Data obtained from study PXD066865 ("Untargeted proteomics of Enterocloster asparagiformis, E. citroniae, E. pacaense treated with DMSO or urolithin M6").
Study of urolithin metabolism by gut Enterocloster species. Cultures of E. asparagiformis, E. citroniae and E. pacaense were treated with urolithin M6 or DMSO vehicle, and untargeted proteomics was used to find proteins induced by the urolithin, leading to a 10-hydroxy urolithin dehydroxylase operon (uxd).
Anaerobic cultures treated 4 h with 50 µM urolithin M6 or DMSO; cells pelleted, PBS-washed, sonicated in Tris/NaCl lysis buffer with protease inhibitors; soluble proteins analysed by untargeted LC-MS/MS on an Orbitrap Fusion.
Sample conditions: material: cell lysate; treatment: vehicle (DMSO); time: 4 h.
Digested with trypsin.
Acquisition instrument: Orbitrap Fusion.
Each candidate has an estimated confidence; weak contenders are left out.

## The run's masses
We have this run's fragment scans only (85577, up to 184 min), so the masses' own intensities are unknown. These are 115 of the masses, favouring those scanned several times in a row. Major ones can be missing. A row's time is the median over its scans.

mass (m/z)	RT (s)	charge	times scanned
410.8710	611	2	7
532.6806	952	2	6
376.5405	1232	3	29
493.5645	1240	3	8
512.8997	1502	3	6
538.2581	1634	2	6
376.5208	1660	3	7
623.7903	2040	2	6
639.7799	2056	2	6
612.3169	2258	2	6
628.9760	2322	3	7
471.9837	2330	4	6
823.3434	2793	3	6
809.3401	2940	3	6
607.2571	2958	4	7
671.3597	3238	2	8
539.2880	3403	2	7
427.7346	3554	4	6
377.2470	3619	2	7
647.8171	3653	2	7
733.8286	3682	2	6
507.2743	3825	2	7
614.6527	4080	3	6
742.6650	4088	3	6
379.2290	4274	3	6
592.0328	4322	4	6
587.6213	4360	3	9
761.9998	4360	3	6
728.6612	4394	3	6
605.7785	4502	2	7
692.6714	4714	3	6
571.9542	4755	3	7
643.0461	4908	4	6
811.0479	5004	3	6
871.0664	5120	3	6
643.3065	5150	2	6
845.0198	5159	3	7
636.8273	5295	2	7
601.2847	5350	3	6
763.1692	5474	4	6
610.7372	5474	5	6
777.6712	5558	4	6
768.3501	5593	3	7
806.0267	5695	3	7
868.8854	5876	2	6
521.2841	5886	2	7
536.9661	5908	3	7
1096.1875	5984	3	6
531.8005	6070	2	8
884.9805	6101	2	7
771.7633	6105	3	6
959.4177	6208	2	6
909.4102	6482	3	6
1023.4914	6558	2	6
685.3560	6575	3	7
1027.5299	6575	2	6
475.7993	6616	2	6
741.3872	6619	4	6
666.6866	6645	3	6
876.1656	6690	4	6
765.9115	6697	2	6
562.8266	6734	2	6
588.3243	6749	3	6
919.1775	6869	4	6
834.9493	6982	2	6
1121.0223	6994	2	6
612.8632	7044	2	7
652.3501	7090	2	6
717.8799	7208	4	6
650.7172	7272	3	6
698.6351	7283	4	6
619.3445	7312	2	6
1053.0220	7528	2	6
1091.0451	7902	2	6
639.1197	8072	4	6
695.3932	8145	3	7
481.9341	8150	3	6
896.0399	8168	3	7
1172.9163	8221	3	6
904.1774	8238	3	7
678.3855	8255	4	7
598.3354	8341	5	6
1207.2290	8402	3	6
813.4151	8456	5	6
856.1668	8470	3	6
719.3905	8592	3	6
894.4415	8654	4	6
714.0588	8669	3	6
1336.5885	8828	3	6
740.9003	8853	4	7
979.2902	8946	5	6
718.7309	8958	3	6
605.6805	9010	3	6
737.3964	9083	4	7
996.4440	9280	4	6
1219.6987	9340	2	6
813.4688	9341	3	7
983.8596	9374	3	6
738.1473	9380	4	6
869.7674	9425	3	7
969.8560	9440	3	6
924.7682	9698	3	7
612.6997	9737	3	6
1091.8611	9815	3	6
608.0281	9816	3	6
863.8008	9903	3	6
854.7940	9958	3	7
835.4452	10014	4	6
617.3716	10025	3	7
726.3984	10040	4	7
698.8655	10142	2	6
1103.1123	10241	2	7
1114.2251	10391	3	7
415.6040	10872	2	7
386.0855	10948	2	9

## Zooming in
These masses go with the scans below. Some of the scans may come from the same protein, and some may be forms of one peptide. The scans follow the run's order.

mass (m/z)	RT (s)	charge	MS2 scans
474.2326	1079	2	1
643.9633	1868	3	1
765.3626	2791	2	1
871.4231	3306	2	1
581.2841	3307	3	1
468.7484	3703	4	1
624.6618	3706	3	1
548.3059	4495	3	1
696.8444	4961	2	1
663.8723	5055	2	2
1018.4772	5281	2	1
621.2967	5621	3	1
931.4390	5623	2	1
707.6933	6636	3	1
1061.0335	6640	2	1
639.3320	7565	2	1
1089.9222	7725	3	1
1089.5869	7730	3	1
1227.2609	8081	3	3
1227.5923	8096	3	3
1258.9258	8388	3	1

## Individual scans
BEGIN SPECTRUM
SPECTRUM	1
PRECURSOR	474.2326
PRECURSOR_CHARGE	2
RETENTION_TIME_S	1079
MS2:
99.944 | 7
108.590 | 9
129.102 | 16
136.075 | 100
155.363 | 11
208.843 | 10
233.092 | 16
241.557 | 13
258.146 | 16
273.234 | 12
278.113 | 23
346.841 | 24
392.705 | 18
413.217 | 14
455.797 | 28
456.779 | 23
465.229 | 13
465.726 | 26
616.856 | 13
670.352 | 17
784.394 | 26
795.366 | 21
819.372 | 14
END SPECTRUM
Peptide matches:
1. YNEKHEK (speculative)
Source protein: Membrane protein insertase, YidC/Oxa1 family (CLOSTASPAR_00102, C0CT07, [Clostridium] asparagiforme), if the peptide is right
Fragment annotation: 413.217 y3; 670.352 y5; 784.394 y6; 392.705 y6^2; 278.113 b2; 129.102 y1-H2O; 258.146 y2-H2O; 465.229 precursor-H2O^2; 465.726 precursor-NH3^2; 136.075 imm(Y)

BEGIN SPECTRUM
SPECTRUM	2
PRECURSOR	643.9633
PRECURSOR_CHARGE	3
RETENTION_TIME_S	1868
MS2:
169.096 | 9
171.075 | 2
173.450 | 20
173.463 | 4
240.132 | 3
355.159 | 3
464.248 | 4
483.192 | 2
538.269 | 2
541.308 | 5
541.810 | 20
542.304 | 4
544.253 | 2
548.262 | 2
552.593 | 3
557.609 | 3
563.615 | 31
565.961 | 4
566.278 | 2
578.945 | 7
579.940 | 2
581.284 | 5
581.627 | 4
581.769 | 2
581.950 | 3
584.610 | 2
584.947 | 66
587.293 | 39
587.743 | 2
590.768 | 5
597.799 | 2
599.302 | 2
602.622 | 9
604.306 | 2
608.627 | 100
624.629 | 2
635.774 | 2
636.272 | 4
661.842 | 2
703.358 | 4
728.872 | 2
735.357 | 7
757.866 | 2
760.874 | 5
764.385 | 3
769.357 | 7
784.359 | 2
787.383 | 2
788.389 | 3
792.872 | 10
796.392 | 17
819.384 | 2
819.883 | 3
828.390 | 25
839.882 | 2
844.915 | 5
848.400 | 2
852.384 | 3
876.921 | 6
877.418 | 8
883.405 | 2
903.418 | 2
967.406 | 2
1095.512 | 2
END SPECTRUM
Peptide matches: none found

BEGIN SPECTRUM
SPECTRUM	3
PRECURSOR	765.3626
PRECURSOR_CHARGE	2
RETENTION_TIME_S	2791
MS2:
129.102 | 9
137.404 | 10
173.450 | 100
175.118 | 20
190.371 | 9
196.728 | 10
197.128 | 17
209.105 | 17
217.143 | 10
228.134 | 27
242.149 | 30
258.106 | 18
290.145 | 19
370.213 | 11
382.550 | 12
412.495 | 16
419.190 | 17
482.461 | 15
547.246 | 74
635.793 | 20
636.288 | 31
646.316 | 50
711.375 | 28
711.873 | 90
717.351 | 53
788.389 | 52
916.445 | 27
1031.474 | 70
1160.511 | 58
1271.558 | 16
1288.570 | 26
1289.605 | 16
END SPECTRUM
Peptide matches:
1. AAVQEDQAAVQEDR (firm)
Source protein: tRNA (guanine-N(1)-)-methyltransferase (WMQ36_30585, A0ABV1DHR4, Enterocloster hominis)
Fragment annotation: 175.118 y1; 290.145 y2; 419.190 y3; 547.246 y4; 646.316 y5; 717.351 y6; 788.389 y7; 916.445 y8; 1031.474 y9; 1160.511 y10; 1288.570 y11; 242.149 b3; 1271.558 y11-NH3; 228.134 internal VQ; 258.106 internal QE

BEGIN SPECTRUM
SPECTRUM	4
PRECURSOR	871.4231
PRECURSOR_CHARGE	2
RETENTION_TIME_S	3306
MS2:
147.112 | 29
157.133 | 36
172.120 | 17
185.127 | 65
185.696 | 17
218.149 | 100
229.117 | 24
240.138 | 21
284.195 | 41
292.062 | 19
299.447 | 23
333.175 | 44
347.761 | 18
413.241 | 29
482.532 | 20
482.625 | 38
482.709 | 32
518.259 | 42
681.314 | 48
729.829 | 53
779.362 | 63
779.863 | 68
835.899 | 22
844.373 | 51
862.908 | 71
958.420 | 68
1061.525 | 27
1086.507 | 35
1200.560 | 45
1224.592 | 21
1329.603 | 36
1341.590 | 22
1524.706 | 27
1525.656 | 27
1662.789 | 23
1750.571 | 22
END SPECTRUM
Peptide matches:
1. ALVEENKNYYNADAK (firm)
Source protein: Membrane protein insertase, YidC/Oxa1 family (CLOSTASPAR_00102, C0CT07, [Clostridium] asparagiforme)
Fragment annotation: 147.112 y1; 218.149 y2; 333.175 y3; 518.259 y5; 681.314 y6; 844.373 y7; 958.420 y8; 1086.507 y9; 1200.560 y10; 1329.603 y11; 729.829 y12^2; 779.362 y13^2; 835.899 y14^2; 185.127 b2; 284.195 b3; 413.241 b4; 1061.525 b9; 1224.592 b10; 1524.706 b13; 157.133 a2; 862.908 precursor-NH3^2; 229.117 internal VE; 779.863 y13^2+i

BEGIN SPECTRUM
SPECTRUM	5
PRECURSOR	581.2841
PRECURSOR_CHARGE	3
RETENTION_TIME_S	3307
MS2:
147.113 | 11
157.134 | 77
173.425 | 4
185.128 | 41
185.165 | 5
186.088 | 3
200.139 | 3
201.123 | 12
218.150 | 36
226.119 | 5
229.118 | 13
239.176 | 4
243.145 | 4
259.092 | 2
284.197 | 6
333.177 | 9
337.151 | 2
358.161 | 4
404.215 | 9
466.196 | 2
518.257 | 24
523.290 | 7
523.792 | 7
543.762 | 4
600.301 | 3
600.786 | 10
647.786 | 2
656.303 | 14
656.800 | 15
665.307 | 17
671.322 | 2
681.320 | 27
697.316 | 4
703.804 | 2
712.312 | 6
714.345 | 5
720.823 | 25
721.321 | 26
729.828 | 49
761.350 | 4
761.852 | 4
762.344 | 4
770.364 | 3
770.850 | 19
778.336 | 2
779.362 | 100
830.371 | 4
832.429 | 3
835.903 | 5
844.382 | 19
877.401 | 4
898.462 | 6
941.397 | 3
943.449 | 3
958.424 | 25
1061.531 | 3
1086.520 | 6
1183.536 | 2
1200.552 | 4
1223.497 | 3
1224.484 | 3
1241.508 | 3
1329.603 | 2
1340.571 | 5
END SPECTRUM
The same neutral mass as scan 4, in a different charge state and at about the same time. The peaks in common include that scan's y6, y7, y8, y9, y11, y12^2, y13^2 and y14^2.
Peptide matches:
1. ALVEENKNYYNADAK (firm)
Source protein: Membrane protein insertase, YidC/Oxa1 family (CLOSTASPAR_00102, C0CT07, [Clostridium] asparagiforme)
Fragment annotation: 147.113 y1; 218.150 y2; 333.177 y3; 404.215 y4; 518.257 y5; 681.320 y6; 844.382 y7; 958.424 y8; 1086.520 y9; 543.762 y9^2; 600.786 y10^2; 1329.603 y11; 665.307 y11^2; 729.828 y12^2; 779.362 y13^2; 835.903 y14^2; 185.128 b2; 284.197 b3; 898.462 b8; 1061.531 b9; 200.139 y2-H2O; 201.123 y2-NH3; 941.397 y8-NH3; 1183.536 y10-NH3; 656.303 y11-H2O^2; 720.823 y12-H2O^2; 721.321 y12-NH3^2; 770.364 y13-H2O^2; 770.850 y13-NH3^2; 157.134 a2; 186.088 internal NA; 229.118 internal VE; 243.145 internal NK; 259.092 internal EE; 358.161 internal VEE; 656.800 y11-H2O^2+i

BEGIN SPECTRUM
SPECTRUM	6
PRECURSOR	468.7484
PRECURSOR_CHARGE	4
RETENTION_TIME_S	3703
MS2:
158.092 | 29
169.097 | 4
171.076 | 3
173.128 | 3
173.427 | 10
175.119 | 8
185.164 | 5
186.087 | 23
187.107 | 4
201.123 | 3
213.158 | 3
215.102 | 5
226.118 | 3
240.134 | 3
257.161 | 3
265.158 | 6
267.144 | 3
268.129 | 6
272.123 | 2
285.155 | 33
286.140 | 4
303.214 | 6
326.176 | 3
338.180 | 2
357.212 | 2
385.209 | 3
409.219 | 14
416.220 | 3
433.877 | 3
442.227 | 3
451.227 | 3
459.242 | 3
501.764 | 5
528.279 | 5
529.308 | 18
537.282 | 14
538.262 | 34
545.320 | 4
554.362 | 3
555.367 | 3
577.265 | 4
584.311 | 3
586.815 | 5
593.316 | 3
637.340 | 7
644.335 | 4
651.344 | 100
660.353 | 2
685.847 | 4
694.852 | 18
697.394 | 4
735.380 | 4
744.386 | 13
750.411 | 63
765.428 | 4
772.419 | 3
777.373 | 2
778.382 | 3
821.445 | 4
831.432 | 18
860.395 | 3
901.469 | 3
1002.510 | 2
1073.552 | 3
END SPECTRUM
Peptide matches:
1. VDGLVDTVATEKDPEKR (firm)
Source protein: ABC transporter, substrate-binding protein, family 5 (CLOSTASPAR_00501, C0CU52, [Clostridium] asparagiforme)
Fragment annotation: 175.119 y1; 303.214 y2; 529.308 y4; 265.158 y4^2; 644.335 y5; 901.469 y7; 1002.510 y8; 501.764 y8^2; 1073.552 y9; 537.282 y9^2; 586.815 y10^2; 637.340 y11^2; 694.852 y12^2; 744.386 y13^2; 215.102 b2; 272.123 b3; 385.209 b4; 158.092 y1-NH3; 528.279 y9-H2O^2; 685.847 y12-H2O^2; 735.380 y13-H2O^2; 187.107 a2; 357.212 a4; 286.140 internal DGL
Probable second peptide in the scan: NAVLEAYR (2+, m/z 468.25): 186.087 b2; 285.155 b3; 338.180 y2; 409.219 y3; 538.262 y4; 651.344 y5; 750.411 y6; 821.445 y7

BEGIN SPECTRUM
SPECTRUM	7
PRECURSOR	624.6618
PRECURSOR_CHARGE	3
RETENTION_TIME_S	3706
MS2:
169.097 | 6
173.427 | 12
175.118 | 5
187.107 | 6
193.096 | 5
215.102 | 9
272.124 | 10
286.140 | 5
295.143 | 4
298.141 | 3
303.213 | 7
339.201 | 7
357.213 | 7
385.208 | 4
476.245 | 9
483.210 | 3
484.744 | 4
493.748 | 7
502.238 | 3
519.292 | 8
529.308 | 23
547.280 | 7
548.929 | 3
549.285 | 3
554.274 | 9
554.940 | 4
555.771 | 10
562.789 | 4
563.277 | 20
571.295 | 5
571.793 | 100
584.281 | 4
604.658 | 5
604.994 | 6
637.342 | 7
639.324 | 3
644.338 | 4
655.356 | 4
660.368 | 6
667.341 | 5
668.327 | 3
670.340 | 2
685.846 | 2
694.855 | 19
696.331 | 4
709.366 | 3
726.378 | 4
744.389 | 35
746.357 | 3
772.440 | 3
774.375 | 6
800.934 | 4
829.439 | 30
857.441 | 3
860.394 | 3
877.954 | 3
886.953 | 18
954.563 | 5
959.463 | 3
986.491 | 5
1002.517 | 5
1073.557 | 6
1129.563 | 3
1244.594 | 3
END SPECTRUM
Same neutral mass as scan 6, at another charge and at about the same time. The peaks in common include that scan's y2, y4, y5, y8, y9, y11^2, y12^2 and y13^2.
Peptide matches:
1. VDGLVDTVATEKDPEKR (firm)
Source protein: ABC transporter, substrate-binding protein, family 5 (CLOSTASPAR_00501, C0CU52, [Clostridium] asparagiforme)
Fragment annotation: 175.118 y1; 303.213 y2; 529.308 y4; 644.338 y5; 1002.517 y8; 1073.557 y9; 637.342 y11^2; 694.855 y12^2; 744.389 y13^2; 800.934 y14^2; 829.439 y15^2; 886.953 y16^2; 215.102 b2; 272.124 b3; 385.208 b4; 685.846 y12-H2O^2; 877.954 y16-H2O^2; 187.107 a2; 357.213 a4; 286.140 internal DGL

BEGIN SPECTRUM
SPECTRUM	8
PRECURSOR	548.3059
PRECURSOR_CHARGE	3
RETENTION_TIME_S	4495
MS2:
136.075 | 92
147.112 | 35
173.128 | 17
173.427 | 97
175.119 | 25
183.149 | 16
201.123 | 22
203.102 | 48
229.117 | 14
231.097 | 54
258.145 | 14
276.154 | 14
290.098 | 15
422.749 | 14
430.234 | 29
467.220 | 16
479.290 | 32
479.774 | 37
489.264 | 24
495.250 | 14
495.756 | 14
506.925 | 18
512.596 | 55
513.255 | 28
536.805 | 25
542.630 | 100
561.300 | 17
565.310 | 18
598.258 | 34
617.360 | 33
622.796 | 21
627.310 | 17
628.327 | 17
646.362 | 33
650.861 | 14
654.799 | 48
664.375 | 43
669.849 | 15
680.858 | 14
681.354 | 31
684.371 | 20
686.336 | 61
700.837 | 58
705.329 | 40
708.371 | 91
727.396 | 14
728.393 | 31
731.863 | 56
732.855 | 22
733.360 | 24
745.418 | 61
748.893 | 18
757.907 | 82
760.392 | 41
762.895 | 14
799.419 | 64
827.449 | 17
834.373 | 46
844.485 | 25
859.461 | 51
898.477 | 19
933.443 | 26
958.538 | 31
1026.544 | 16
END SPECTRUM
Peptide matches:
1. KVDIDDLVQKNVEK (firm)
Source protein: Membrane protein insertase, YidC/Oxa1 family (CLOSTASPAR_00102, C0CT07, [Clostridium] asparagiforme)
Fragment annotation: 147.112 y1; 276.154 y2; 489.264 y4; 617.360 y5; 745.418 y6; 844.485 y7; 422.749 y7^2; 479.290 y8^2; 536.805 y9^2; 650.861 y11^2; 708.371 y12^2; 757.907 y13^2; 686.336 b6; 799.419 b7; 898.477 b8; 1026.544 b9; 684.371 b12^2; 748.893 b13^2; 258.145 y2-H2O; 727.396 y6-H2O; 728.393 y6-NH3; 827.449 y7-NH3; 542.630 precursor-NH3^3

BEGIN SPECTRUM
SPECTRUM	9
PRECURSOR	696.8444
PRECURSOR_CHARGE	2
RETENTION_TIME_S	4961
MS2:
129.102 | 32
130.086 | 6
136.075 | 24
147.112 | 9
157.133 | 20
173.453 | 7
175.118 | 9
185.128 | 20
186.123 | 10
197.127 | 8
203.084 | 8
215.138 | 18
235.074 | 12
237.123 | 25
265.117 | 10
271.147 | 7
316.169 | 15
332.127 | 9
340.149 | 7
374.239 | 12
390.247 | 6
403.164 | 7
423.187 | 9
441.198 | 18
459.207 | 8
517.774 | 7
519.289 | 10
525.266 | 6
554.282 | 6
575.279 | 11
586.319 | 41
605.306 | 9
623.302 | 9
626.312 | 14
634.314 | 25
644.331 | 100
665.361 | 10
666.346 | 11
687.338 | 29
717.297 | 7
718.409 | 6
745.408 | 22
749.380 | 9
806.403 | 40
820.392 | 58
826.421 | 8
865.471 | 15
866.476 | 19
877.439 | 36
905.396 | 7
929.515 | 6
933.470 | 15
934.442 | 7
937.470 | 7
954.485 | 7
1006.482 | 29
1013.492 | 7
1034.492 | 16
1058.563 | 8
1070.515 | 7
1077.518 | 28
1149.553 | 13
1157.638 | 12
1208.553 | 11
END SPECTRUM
Peptide matches:
1. ALMAEAGYPDGGIK (firm)
Source protein: ABC transporter, substrate-binding protein, family 5 (CLOSTASPAR_00501, C0CU52, [Clostridium] asparagiforme)
Fragment annotation: 147.112 y1; 374.239 y4; 586.319 y6; 749.380 y7; 806.403 y8; 877.439 y9; 1006.482 y10; 1077.518 y11; 1208.553 y12; 185.128 b2; 316.169 b3; 129.102 y1-H2O; 130.086 y1-NH3; 157.133 a2; 332.127 internal MAE; 403.164 internal MAEA; 136.075 imm(Y)

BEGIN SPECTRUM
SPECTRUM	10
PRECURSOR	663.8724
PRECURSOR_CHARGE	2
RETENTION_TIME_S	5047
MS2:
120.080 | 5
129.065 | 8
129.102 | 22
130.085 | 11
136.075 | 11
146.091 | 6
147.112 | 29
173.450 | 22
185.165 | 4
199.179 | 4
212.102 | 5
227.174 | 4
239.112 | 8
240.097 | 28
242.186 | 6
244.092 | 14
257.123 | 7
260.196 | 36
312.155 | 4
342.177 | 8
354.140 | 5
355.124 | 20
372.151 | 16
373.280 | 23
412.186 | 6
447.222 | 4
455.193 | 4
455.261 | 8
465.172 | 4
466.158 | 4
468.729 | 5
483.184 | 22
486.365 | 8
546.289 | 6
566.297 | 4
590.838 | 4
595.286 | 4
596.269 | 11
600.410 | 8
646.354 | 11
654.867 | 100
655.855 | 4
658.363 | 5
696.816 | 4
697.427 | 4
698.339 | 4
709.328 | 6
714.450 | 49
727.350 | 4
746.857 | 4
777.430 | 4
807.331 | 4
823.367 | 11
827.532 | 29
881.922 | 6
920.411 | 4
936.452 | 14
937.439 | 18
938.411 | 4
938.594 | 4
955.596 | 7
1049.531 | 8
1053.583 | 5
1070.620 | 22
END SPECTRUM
Peptide matches:
1. QQDQINNIILK (firm)
Source protein: ABC transporter, substrate-binding protein, family 5 (CLOSTASPAR_00501, C0CU52, [Clostridium] asparagiforme)
Fragment annotation: 147.112 y1; 260.196 y2; 373.280 y3; 486.365 y4; 600.410 y5; 714.450 y6; 827.532 y7; 955.596 y8; 1070.620 y9; 257.123 b2; 372.151 b3; 129.102 y1-H2O; 130.085 y1-NH3; 242.186 y2-H2O; 697.427 y6-NH3; 1053.583 y9-NH3; 590.838 y10-H2O^2; 239.112 b2-H2O; 240.097 b2-NH3; 354.140 b3-H2O; 355.124 b3-NH3; 483.184 b4-NH3; 595.286 b5-H2O; 596.269 b5-NH3; 709.328 b6-H2O; 823.367 b7-H2O; 936.452 b8-H2O; 937.439 b8-NH3; 1049.531 b9-H2O; 654.867 precursor-H2O^2; 199.179 internal II-CO; 227.174 internal II; 244.092 internal QD; 342.177 internal INN; 455.261 internal INNI

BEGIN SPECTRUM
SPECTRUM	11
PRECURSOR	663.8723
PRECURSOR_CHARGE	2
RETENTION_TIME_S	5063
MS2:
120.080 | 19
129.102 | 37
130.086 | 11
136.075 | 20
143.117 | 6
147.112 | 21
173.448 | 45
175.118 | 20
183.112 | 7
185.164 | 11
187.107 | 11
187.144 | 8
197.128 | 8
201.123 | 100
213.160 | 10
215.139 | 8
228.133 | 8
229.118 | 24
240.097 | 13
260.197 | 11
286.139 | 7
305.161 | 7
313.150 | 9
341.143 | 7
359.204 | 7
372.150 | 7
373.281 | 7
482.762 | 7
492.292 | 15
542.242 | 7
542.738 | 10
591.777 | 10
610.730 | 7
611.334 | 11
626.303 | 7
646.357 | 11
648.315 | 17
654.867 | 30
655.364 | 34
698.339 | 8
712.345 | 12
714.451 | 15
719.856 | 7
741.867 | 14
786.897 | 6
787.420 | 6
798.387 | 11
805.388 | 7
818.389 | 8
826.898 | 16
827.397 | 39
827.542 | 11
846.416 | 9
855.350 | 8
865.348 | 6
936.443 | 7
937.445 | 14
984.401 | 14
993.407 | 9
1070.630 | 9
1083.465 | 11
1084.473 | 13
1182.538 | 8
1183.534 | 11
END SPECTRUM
Same precursor as scan 10 and at about the same time. The peaks in common include that scan's b3, y1, y2, y3, y6, y7 and y9.
Peptide matches:
1. QQDQINNIILK (firm)
Source protein: ABC transporter, substrate-binding protein, family 5 (CLOSTASPAR_00501, C0CU52, [Clostridium] asparagiforme)
Fragment annotation: 147.112 y1; 260.197 y2; 373.281 y3; 714.451 y6; 827.542 y7; 1070.630 y9; 372.150 b3; 129.102 y1-H2O; 130.086 y1-NH3; 240.097 b2-NH3; 936.443 b8-H2O; 937.445 b8-NH3; 654.867 precursor-H2O^2; 655.364 precursor-NH3^2

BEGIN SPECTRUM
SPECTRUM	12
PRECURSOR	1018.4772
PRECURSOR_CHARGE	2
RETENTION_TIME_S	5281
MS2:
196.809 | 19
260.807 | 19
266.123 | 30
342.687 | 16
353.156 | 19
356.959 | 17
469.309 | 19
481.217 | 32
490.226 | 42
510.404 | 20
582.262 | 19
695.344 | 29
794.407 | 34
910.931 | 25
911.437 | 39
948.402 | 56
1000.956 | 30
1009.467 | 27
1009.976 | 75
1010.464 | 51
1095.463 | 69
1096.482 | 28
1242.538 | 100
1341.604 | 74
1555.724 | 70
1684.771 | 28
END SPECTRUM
Peptide matches:
1. NTHQTLVFFTNGADGEER (firm)
Source protein: ABC transporter, substrate-binding protein, family 5 (CLOSTASPAR_00501, C0CU52, [Clostridium] asparagiforme)
Fragment annotation: 490.226 y4; 948.402 y9; 1095.463 y10; 1242.538 y11; 1341.604 y12; 1555.724 y14; 910.931 y16^2; 353.156 b3; 481.217 b4; 582.262 b5; 695.344 b6; 794.407 b7; 1009.467 precursor-H2O^2; 1009.976 precursor-NH3^2; 266.123 internal HQ; 911.437 y16^2+i

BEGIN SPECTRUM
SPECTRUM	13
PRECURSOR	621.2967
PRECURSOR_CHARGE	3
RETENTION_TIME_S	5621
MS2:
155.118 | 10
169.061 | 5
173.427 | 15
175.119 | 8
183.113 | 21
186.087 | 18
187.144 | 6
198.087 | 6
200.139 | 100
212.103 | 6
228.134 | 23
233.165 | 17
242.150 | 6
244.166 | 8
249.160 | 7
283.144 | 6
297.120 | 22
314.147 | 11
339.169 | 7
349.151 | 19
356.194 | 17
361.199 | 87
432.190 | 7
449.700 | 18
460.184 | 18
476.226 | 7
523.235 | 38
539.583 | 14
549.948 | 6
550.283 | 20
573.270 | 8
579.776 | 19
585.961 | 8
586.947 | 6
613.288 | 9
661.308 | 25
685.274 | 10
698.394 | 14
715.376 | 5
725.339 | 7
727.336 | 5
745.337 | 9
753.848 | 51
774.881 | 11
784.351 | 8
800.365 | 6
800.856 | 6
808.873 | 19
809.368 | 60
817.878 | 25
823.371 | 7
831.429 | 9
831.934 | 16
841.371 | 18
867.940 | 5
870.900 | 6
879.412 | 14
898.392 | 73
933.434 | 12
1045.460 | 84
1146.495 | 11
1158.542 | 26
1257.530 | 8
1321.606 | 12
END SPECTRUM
Peptide matches:
1. NLQGQYLFGGGNHDWR (firm)
Source protein: ABC transporter, substrate-binding protein, family 5 (CLOSTASPAR_00501, C0CU52, [Clostridium] asparagiforme)
Fragment annotation: 175.119 y1; 361.199 y2; 476.226 y3; 613.288 y4; 784.351 y6; 841.371 y7; 898.392 y8; 449.700 y8^2; 1045.460 y9; 523.235 y9^2; 1158.542 y10; 579.776 y10^2; 1321.606 y11; 661.308 y11^2; 725.339 y12^2; 753.848 y13^2; 817.878 y14^2; 228.134 b2; 356.194 b3; 745.337 y13-NH3^2; 808.873 y14-H2O^2; 809.368 y14-NH3^2; 339.169 b3-NH3; 200.139 a2; 186.087 internal QG; 242.150 internal LQ; 314.147 internal QGQ; 349.151 internal GQY

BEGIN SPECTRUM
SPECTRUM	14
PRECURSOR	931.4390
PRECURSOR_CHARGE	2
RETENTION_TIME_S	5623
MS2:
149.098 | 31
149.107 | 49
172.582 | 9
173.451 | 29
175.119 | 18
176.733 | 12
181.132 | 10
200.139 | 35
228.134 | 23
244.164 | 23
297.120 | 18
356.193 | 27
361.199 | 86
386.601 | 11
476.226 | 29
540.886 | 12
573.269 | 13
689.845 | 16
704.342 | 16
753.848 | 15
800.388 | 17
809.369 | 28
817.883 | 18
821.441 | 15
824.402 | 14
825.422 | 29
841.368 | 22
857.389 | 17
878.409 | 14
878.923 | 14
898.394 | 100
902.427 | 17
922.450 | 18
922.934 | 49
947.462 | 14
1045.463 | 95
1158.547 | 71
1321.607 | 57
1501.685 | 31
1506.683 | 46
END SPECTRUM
Same neutral mass as scan 13, in a different charge state and at about the same time. Shared peaks include that scan's y3, y7, y8, y9, y10, y11, y13^2 and y14^2.
Peptide matches:
1. NLQGQYLFGGGNHDWR (firm)
Source protein: ABC transporter, substrate-binding protein, family 5 (CLOSTASPAR_00501, C0CU52, [Clostridium] asparagiforme)
Fragment annotation: 175.119 y1; 361.199 y2; 476.226 y3; 841.368 y7; 898.394 y8; 1045.463 y9; 1158.547 y10; 1321.607 y11; 1506.683 y13; 753.848 y13^2; 817.883 y14^2; 228.134 b2; 356.193 b3; 704.342 b6; 1501.685 b14; 809.369 y14-NH3^2; 800.388 b7-NH3; 947.462 b8-NH3; 200.139 a2; 922.934 precursor-NH3^2

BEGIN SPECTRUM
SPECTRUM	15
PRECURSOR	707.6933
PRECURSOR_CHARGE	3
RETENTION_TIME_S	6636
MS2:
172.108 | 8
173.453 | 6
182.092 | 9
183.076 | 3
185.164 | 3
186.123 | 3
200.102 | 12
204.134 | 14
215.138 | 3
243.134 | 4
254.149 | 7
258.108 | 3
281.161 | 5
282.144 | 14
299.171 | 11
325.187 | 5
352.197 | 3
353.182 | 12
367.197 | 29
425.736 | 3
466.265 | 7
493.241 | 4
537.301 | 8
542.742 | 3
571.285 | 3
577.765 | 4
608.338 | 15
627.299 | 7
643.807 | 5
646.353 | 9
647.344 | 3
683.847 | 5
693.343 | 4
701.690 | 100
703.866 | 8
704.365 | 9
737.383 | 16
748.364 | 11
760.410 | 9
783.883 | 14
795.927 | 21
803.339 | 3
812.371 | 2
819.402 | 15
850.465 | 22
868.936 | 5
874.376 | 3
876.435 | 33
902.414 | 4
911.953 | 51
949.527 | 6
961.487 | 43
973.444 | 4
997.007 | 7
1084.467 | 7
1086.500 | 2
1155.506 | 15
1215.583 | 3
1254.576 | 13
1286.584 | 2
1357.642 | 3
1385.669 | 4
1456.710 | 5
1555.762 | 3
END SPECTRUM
Peptide matches:
1. QAVAC[+58.0055]AIDRDAVLEAAVYGK (good)
Source protein: ABC transporter, substrate-binding protein, family 5 (CLOSTASPAR_00501, C0CU52, [Clostridium] asparagiforme)
Fragment annotation: 204.134 y2; 367.197 y3; 466.265 y4; 537.301 y5; 608.338 y6; 737.383 y7; 850.465 y8; 425.736 y8^2; 949.527 y9; 646.353 y12^2; 703.866 y13^2; 760.410 y14^2; 795.927 y15^2; 876.435 y16^2; 911.953 y17^2; 961.487 y18^2; 997.007 y19^2; 200.102 b2; 299.171 b3; 186.123 y2-H2O; 182.092 b2-H2O; 183.076 b2-NH3; 281.161 b3-H2O; 282.144 b3-NH3; 352.197 b4-H2O; 353.182 b4-NH3; 1084.467 b10-NH3; 542.742 b10-NH3^2; 1155.506 b11-NH3; 577.765 b11-H2O^2; 1254.576 b12-NH3; 627.299 b12-H2O^2; 683.847 b13-H2O^2; 748.364 b14-H2O^2; 783.883 b15-H2O^2; 819.402 b16-H2O^2; 868.936 b17-H2O^2; 172.108 a2; 701.690 precursor-H2O^3; 215.138 internal LE-CO; 243.134 internal LE; 704.365 y13^2+i

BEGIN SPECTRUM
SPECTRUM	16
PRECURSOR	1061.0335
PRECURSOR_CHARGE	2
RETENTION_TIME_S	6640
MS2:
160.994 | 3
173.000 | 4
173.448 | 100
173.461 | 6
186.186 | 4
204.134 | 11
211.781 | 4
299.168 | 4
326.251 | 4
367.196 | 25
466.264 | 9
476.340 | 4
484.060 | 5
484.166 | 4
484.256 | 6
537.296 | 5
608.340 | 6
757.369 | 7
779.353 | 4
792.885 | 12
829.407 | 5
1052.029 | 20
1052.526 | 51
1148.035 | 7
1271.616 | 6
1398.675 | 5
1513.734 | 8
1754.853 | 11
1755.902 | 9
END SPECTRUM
Same neutral mass as scan 15, in a different charge state and at about the same time. The peaks in common include that scan's b3, y2, y3, y4, y5 and y6.
Peptide matches:
1. QAVAC[+58.0055]AIDRDAVLEAAVYGK (good)
Source protein: ABC transporter, substrate-binding protein, family 5 (CLOSTASPAR_00501, C0CU52, [Clostridium] asparagiforme)
Fragment annotation: 204.134 y2; 367.196 y3; 466.264 y4; 537.296 y5; 608.340 y6; 299.168 b3; 1271.616 b12; 1513.734 b14; 757.369 b14^2; 792.885 b15^2; 1754.853 b17; 1052.029 precursor-H2O^2; 1052.526 precursor-NH3^2

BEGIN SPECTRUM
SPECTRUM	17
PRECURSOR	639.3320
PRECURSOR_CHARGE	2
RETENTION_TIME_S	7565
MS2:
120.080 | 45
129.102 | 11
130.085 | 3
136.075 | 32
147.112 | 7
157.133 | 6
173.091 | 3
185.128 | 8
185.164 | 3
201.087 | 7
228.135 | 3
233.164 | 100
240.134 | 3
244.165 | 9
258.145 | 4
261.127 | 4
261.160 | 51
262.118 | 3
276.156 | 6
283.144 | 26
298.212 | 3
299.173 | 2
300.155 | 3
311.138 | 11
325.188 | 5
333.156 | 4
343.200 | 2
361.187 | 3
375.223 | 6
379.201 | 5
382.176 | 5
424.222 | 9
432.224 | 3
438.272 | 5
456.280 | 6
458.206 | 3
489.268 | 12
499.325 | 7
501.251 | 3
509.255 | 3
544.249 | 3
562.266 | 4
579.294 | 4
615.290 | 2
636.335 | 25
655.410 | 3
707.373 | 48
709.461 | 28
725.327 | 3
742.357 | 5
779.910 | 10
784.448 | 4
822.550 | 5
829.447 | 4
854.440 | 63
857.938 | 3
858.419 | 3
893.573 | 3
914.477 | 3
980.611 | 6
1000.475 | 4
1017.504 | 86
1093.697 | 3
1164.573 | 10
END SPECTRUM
Peptide matches:
1. LFYFAFNVEK (firm)
Source protein: ABC transporter, substrate-binding protein, family 5 (CLOSTASPAR_00501, C0CU52, [Clostridium] asparagiforme)
Fragment annotation: 147.112 y1; 276.156 y2; 375.223 y3; 489.268 y4; 636.335 y5; 707.373 y6; 854.440 y7; 1017.504 y8; 509.255 y8^2; 1164.573 y9; 261.160 b2; 424.222 b3; 129.102 y1-H2O; 130.085 y1-NH3; 258.145 y2-H2O; 1000.475 y8-NH3; 233.164 a2; 262.118 internal FN; 283.144 internal FY-CO; 311.138 internal FY; 333.156 internal AFN; 361.187 internal FNV; 382.176 internal YFA; 432.224 internal AFNV; 458.206 internal FYF; 120.080 imm(F); 136.075 imm(Y)
Probable second peptide in the scan: ALLSAIPLPVVGK (2+, m/z 639.41): 185.128 b2; 298.212 b3; 456.280 b5; 499.325 y5; 709.461 y7; 980.611 y10; 1093.697 y11

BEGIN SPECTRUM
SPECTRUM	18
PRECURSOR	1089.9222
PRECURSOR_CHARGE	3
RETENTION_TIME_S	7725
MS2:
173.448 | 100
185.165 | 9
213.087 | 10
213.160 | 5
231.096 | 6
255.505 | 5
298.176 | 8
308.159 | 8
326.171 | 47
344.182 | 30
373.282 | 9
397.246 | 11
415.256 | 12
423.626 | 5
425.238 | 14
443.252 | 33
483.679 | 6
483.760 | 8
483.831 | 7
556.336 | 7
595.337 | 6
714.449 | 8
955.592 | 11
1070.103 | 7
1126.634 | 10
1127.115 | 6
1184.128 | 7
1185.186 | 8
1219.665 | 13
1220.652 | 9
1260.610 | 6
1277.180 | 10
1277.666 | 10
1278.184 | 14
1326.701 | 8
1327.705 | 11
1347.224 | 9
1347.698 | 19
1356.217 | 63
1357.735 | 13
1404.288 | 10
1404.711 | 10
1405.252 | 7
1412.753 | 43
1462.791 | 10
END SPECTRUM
Peptide matches:
1. ETLVIGTDADINTLDLQKQQDQINNIILK selected as M+1 (good)
Source protein: ABC transporter, substrate-binding protein, family 5 (CLOSTASPAR_00501, C0CU52, [Clostridium] asparagiforme)
Fragment annotation: 373.282 y3; 714.449 y6; 955.592 y8; 1070.103 y18^2; 1126.634 y19^2; 1184.128 y20^2; 1219.665 y21^2; 1327.705 y23^2; 1356.217 y24^2; 1412.753 y25^2; 231.096 b2; 344.182 b3; 443.252 b4; 556.336 b5; 1347.224 y24-H2O^2; 1347.698 y24-NH3^2; 213.087 b2-H2O; 326.171 b3-H2O; 425.238 b4-H2O; 595.337 b6-H2O; 415.256 a4; 185.165 internal LV-CO; 213.160 internal LV

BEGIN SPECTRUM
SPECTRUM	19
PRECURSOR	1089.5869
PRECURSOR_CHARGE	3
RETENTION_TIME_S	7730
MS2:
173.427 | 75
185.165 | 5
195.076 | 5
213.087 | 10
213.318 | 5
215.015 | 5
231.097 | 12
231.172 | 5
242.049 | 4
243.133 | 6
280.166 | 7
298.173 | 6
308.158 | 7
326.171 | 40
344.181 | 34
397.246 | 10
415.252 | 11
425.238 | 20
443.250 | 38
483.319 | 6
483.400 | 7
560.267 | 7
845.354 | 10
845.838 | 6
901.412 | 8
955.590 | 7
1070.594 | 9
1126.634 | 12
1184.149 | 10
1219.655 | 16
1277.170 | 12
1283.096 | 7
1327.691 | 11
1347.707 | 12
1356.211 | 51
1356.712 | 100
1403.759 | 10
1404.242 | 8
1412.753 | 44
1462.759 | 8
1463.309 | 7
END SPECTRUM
Peptide matches:
1. ETLVIGTDADINTLDLQKQQDQINNIILK (good)
Source protein: ABC transporter, substrate-binding protein, family 5 (CLOSTASPAR_00501, C0CU52, [Clostridium] asparagiforme)
Fragment annotation: 955.590 y8; 1126.634 y19^2; 1184.149 y20^2; 1219.655 y21^2; 1327.691 y23^2; 1356.211 y24^2; 1412.753 y25^2; 231.097 b2; 344.181 b3; 443.250 b4; 1347.707 y24-NH3^2; 1403.759 y25-H2O^2; 1404.242 y25-NH3^2; 213.087 b2-H2O; 326.171 b3-H2O; 425.238 b4-H2O; 415.252 a4; 1356.712 y24^2+i

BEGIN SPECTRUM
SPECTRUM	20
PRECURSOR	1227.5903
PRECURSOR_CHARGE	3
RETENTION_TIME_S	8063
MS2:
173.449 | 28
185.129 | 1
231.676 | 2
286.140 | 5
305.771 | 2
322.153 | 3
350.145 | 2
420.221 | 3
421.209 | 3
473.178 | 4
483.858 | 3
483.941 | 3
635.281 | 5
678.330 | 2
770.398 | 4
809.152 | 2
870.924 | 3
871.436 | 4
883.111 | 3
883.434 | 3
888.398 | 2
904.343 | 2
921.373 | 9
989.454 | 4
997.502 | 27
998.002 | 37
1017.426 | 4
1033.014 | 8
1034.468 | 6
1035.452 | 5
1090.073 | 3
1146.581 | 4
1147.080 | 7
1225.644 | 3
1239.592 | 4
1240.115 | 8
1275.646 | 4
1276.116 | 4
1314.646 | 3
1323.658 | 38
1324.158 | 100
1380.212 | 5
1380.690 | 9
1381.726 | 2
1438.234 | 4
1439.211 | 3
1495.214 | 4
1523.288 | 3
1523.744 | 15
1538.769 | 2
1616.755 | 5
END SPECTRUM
Peptide matches:
1. VADYWGNDIPAGEN[Deamidated]LAPGVSDAIEFRPYIEASSR (tentative)
Source protein: ABC transporter, substrate-binding protein, family 5 (CLOSTASPAR_00501, C0CU52, [Clostridium] asparagiforme), if the peptide is right
Fragment annotation: 420.221 y4; 1225.644 y10; 1538.769 y13; 870.924 y15^2; 997.502 y18^2; 1033.014 y19^2; 1147.080 y21^2; 1240.115 y23^2; 1275.646 y24^2; 1324.158 y25^2; 1380.690 y26^2; 1438.234 y27^2; 1495.214 y28^2; 1523.744 y29^2; 1616.755 y30^2; 286.140 b3; 635.281 b5; 921.373 b8; 1034.468 b9; 904.343 b8-NH3; 1017.426 b9-NH3; 185.129 internal LA; 473.178 internal WGND; 998.002 y18^2+i

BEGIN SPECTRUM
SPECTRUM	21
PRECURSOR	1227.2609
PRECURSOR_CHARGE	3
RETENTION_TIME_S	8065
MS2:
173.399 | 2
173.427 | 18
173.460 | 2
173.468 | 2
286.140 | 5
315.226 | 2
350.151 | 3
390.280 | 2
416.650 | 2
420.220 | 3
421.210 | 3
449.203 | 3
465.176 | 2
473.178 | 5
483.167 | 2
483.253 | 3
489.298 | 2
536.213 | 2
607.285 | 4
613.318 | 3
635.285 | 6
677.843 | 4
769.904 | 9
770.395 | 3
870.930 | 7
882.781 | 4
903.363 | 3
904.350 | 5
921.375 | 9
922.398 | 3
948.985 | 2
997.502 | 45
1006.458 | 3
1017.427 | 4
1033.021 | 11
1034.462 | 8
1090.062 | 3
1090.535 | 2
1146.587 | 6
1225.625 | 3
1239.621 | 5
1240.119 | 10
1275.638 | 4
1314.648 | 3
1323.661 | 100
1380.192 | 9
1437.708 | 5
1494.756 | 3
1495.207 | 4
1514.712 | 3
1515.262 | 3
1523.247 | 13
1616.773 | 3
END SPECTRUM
Peptide matches:
1. VADYWGNDIPAGENLAPGVSDAIEFRPYIEASSR (firm)
Source protein: ABC transporter, substrate-binding protein, family 5 (CLOSTASPAR_00501, C0CU52, [Clostridium] asparagiforme)
Fragment annotation: 420.220 y4; 1225.625 y10; 613.318 y10^2; 677.843 y11^2; 769.904 y13^2; 870.930 y15^2; 948.985 y17^2; 997.502 y18^2; 1033.021 y19^2; 1146.587 y21^2; 1239.621 y23^2; 1323.661 y25^2; 1380.192 y26^2; 1437.708 y27^2; 1494.756 y28^2; 1523.247 y29^2; 286.140 b3; 449.203 b4; 635.285 b5; 921.375 b8; 1034.462 b9; 1314.648 y25-H2O^2; 1514.712 y29-NH3^2; 903.363 b8-H2O; 904.350 b8-NH3; 1017.427 b9-NH3; 421.210 a4; 607.285 a5; 1006.458 a9; 350.151 internal YW; 465.176 internal DYW; 473.178 internal WGND; 536.213 internal ADYW; 1240.119 y23^2+i

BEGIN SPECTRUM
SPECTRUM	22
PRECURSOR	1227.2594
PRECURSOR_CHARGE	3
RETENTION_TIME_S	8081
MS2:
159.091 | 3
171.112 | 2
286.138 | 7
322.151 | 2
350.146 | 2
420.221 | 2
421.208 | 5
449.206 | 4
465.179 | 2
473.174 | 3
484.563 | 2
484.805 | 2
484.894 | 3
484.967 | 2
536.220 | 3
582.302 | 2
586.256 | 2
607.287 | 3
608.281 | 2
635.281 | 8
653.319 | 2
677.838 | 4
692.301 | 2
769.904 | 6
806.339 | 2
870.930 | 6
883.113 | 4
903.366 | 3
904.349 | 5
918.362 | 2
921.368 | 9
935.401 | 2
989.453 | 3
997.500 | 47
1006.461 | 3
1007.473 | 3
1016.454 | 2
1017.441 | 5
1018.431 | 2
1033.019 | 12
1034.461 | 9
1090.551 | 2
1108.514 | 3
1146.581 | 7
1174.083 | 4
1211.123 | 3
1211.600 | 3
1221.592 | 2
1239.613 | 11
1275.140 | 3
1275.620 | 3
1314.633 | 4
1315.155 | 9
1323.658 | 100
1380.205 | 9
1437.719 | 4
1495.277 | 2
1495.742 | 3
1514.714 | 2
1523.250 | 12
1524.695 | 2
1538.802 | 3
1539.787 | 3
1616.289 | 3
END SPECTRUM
The same precursor as scan 21 and at about the same time. Recurring here: scan 21's y18^2, y19^2, y21^2, y23^2, y25^2, y26^2, y27^2 and y29^2.
Peptide matches:
1. VADYWGNDIPAGENLAPGVSDAIEFRPYIEASSR (firm)
Source protein: ABC transporter, substrate-binding protein, family 5 (CLOSTASPAR_00501, C0CU52, [Clostridium] asparagiforme)
Fragment annotation: 420.221 y4; 677.838 y11^2; 1538.802 y13; 769.904 y13^2; 870.930 y15^2; 997.500 y18^2; 1033.019 y19^2; 1146.581 y21^2; 1211.123 y22^2; 1239.613 y23^2; 1275.140 y24^2; 1323.658 y25^2; 1380.205 y26^2; 1437.719 y27^2; 1523.250 y29^2; 1616.289 y30^2; 171.112 b2; 286.138 b3; 449.206 b4; 635.281 b5; 692.301 b6; 806.339 b7; 921.368 b8; 1034.461 b9; 1314.633 y25-H2O^2; 1315.155 y25-NH3^2; 1514.714 y29-NH3^2; 903.366 b8-H2O; 904.349 b8-NH3; 1016.454 b9-H2O; 1017.441 b9-NH3; 421.208 a4; 607.287 a5; 1006.461 a9; 1221.592 precursor-NH3^3; 465.179 internal DYW; 473.174 internal WGND; 159.091 imm(W); 1007.473 a9+i

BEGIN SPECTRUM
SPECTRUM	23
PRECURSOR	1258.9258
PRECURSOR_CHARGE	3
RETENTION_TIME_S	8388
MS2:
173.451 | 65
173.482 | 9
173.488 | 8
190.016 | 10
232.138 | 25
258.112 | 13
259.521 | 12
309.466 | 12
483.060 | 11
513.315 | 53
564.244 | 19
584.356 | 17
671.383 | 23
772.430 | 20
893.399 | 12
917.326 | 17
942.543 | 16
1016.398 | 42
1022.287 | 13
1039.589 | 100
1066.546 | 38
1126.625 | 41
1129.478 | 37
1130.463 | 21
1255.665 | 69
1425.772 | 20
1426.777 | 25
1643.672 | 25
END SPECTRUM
Peptide matches:
1. AHEDSDDFVIGEAADAPGFFDAAGIESPGLTSAPAIGR selected as M+1 (good)
Source protein: FAD dependent oxidoreductase (CLOSTASPAR_04835, C0D6D8, [Clostridium] asparagiforme)
Fragment annotation: 232.138 y2; 513.315 y5; 584.356 y6; 671.383 y7; 772.430 y8; 942.543 y10; 1039.589 y11; 1126.625 y12; 1255.665 y13; 1425.772 y15; 917.326 b8; 1016.398 b9; 1129.478 b10; 1643.672 b16; 1130.463 b22-H2O^2; 564.244 internal PGFFD; 1426.777 y15+i

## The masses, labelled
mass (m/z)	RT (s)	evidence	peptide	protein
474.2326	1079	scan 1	YNEKHEK (only a guess)	Membrane protein insertase, YidC/Oxa1 family (C0CT07), if the peptide is right
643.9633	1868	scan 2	unassigned	-
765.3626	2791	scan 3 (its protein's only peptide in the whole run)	AAVQEDQAAVQEDR	tRNA (guanine-N(1)-)-methyltransferase (A0ABV1DHR4) (rests on one peptide)
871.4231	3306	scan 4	ALVEENKNYYNADAK	Membrane protein insertase, YidC/Oxa1 family (C0CT07)
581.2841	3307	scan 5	ALVEENKNYYNADAK	Membrane protein insertase, YidC/Oxa1 family (C0CT07)
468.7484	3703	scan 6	VDGLVDTVATEKDPEKR	ABC transporter, substrate-binding protein, family 5 (C0CU52)
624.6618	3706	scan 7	VDGLVDTVATEKDPEKR	ABC transporter, substrate-binding protein, family 5 (C0CU52)
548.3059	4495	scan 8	KVDIDDLVQKNVEK	Membrane protein insertase, YidC/Oxa1 family (C0CT07)
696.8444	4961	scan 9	ALMAEAGYPDGGIK	ABC transporter, substrate-binding protein, family 5 (C0CU52)
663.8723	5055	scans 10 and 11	QQDQINNIILK	ABC transporter, substrate-binding protein, family 5 (C0CU52)
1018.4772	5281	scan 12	NTHQTLVFFTNGADGEER	ABC transporter, substrate-binding protein, family 5 (C0CU52)
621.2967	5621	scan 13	NLQGQYLFGGGNHDWR	ABC transporter, substrate-binding protein, family 5 (C0CU52)
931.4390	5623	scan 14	NLQGQYLFGGGNHDWR	ABC transporter, substrate-binding protein, family 5 (C0CU52)
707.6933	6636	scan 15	QAVAC[+58.0055]AIDRDAVLEAAVYGK	ABC transporter, substrate-binding protein, family 5 (C0CU52)
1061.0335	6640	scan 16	QAVAC[+58.0055]AIDRDAVLEAAVYGK	ABC transporter, substrate-binding protein, family 5 (C0CU52)
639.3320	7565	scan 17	LFYFAFNVEK	ABC transporter, substrate-binding protein, family 5 (C0CU52)
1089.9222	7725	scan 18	ETLVIGTDADINTLDLQKQQDQINNIILK selected as M+1	ABC transporter, substrate-binding protein, family 5 (C0CU52)
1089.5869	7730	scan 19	ETLVIGTDADINTLDLQKQQDQINNIILK	ABC transporter, substrate-binding protein, family 5 (C0CU52)
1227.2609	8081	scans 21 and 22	VADYWGNDIPAGENLAPGVSDAIEFRPYIEASSR	ABC transporter, substrate-binding protein, family 5 (C0CU52)
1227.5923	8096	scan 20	VADYWGNDIPAGEN[Deamidated]LAPGVSDAIEFRPYIEASSR (only a guess)	ABC transporter, substrate-binding protein, family 5 (C0CU52), if the peptide is right
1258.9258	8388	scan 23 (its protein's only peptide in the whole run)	AHEDSDDFVIGEAADAPGFFDAAGIESPGLTSAPAIGR selected as M+1	FAD dependent oxidoreductase (C0D6D8) (rests on one peptide)

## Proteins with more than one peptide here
- Scans 4, 5 and 8: 2 peptides of Membrane protein insertase, YidC/Oxa1 family (CLOSTASPAR_00102, C0CT07, [Clostridium] asparagiforme). These scans cover residues 316-329 and 374-388 of its 412 residues. Scan 1 may belong here too.
- Scans 6, 7, 9, 10, 11, 12, 13, 14, 15, 16, 17, 18, 19, 21 and 22: 9 peptides of ABC transporter, substrate-binding protein, family 5 (CLOSTASPAR_00501, C0CU52, [Clostridium] asparagiforme). These scans cover residues 9-55, 184-217, 256-265, 275-294, 325-338, 423-439 and 471-486 of its 492 residues. Scan 20 may belong here too.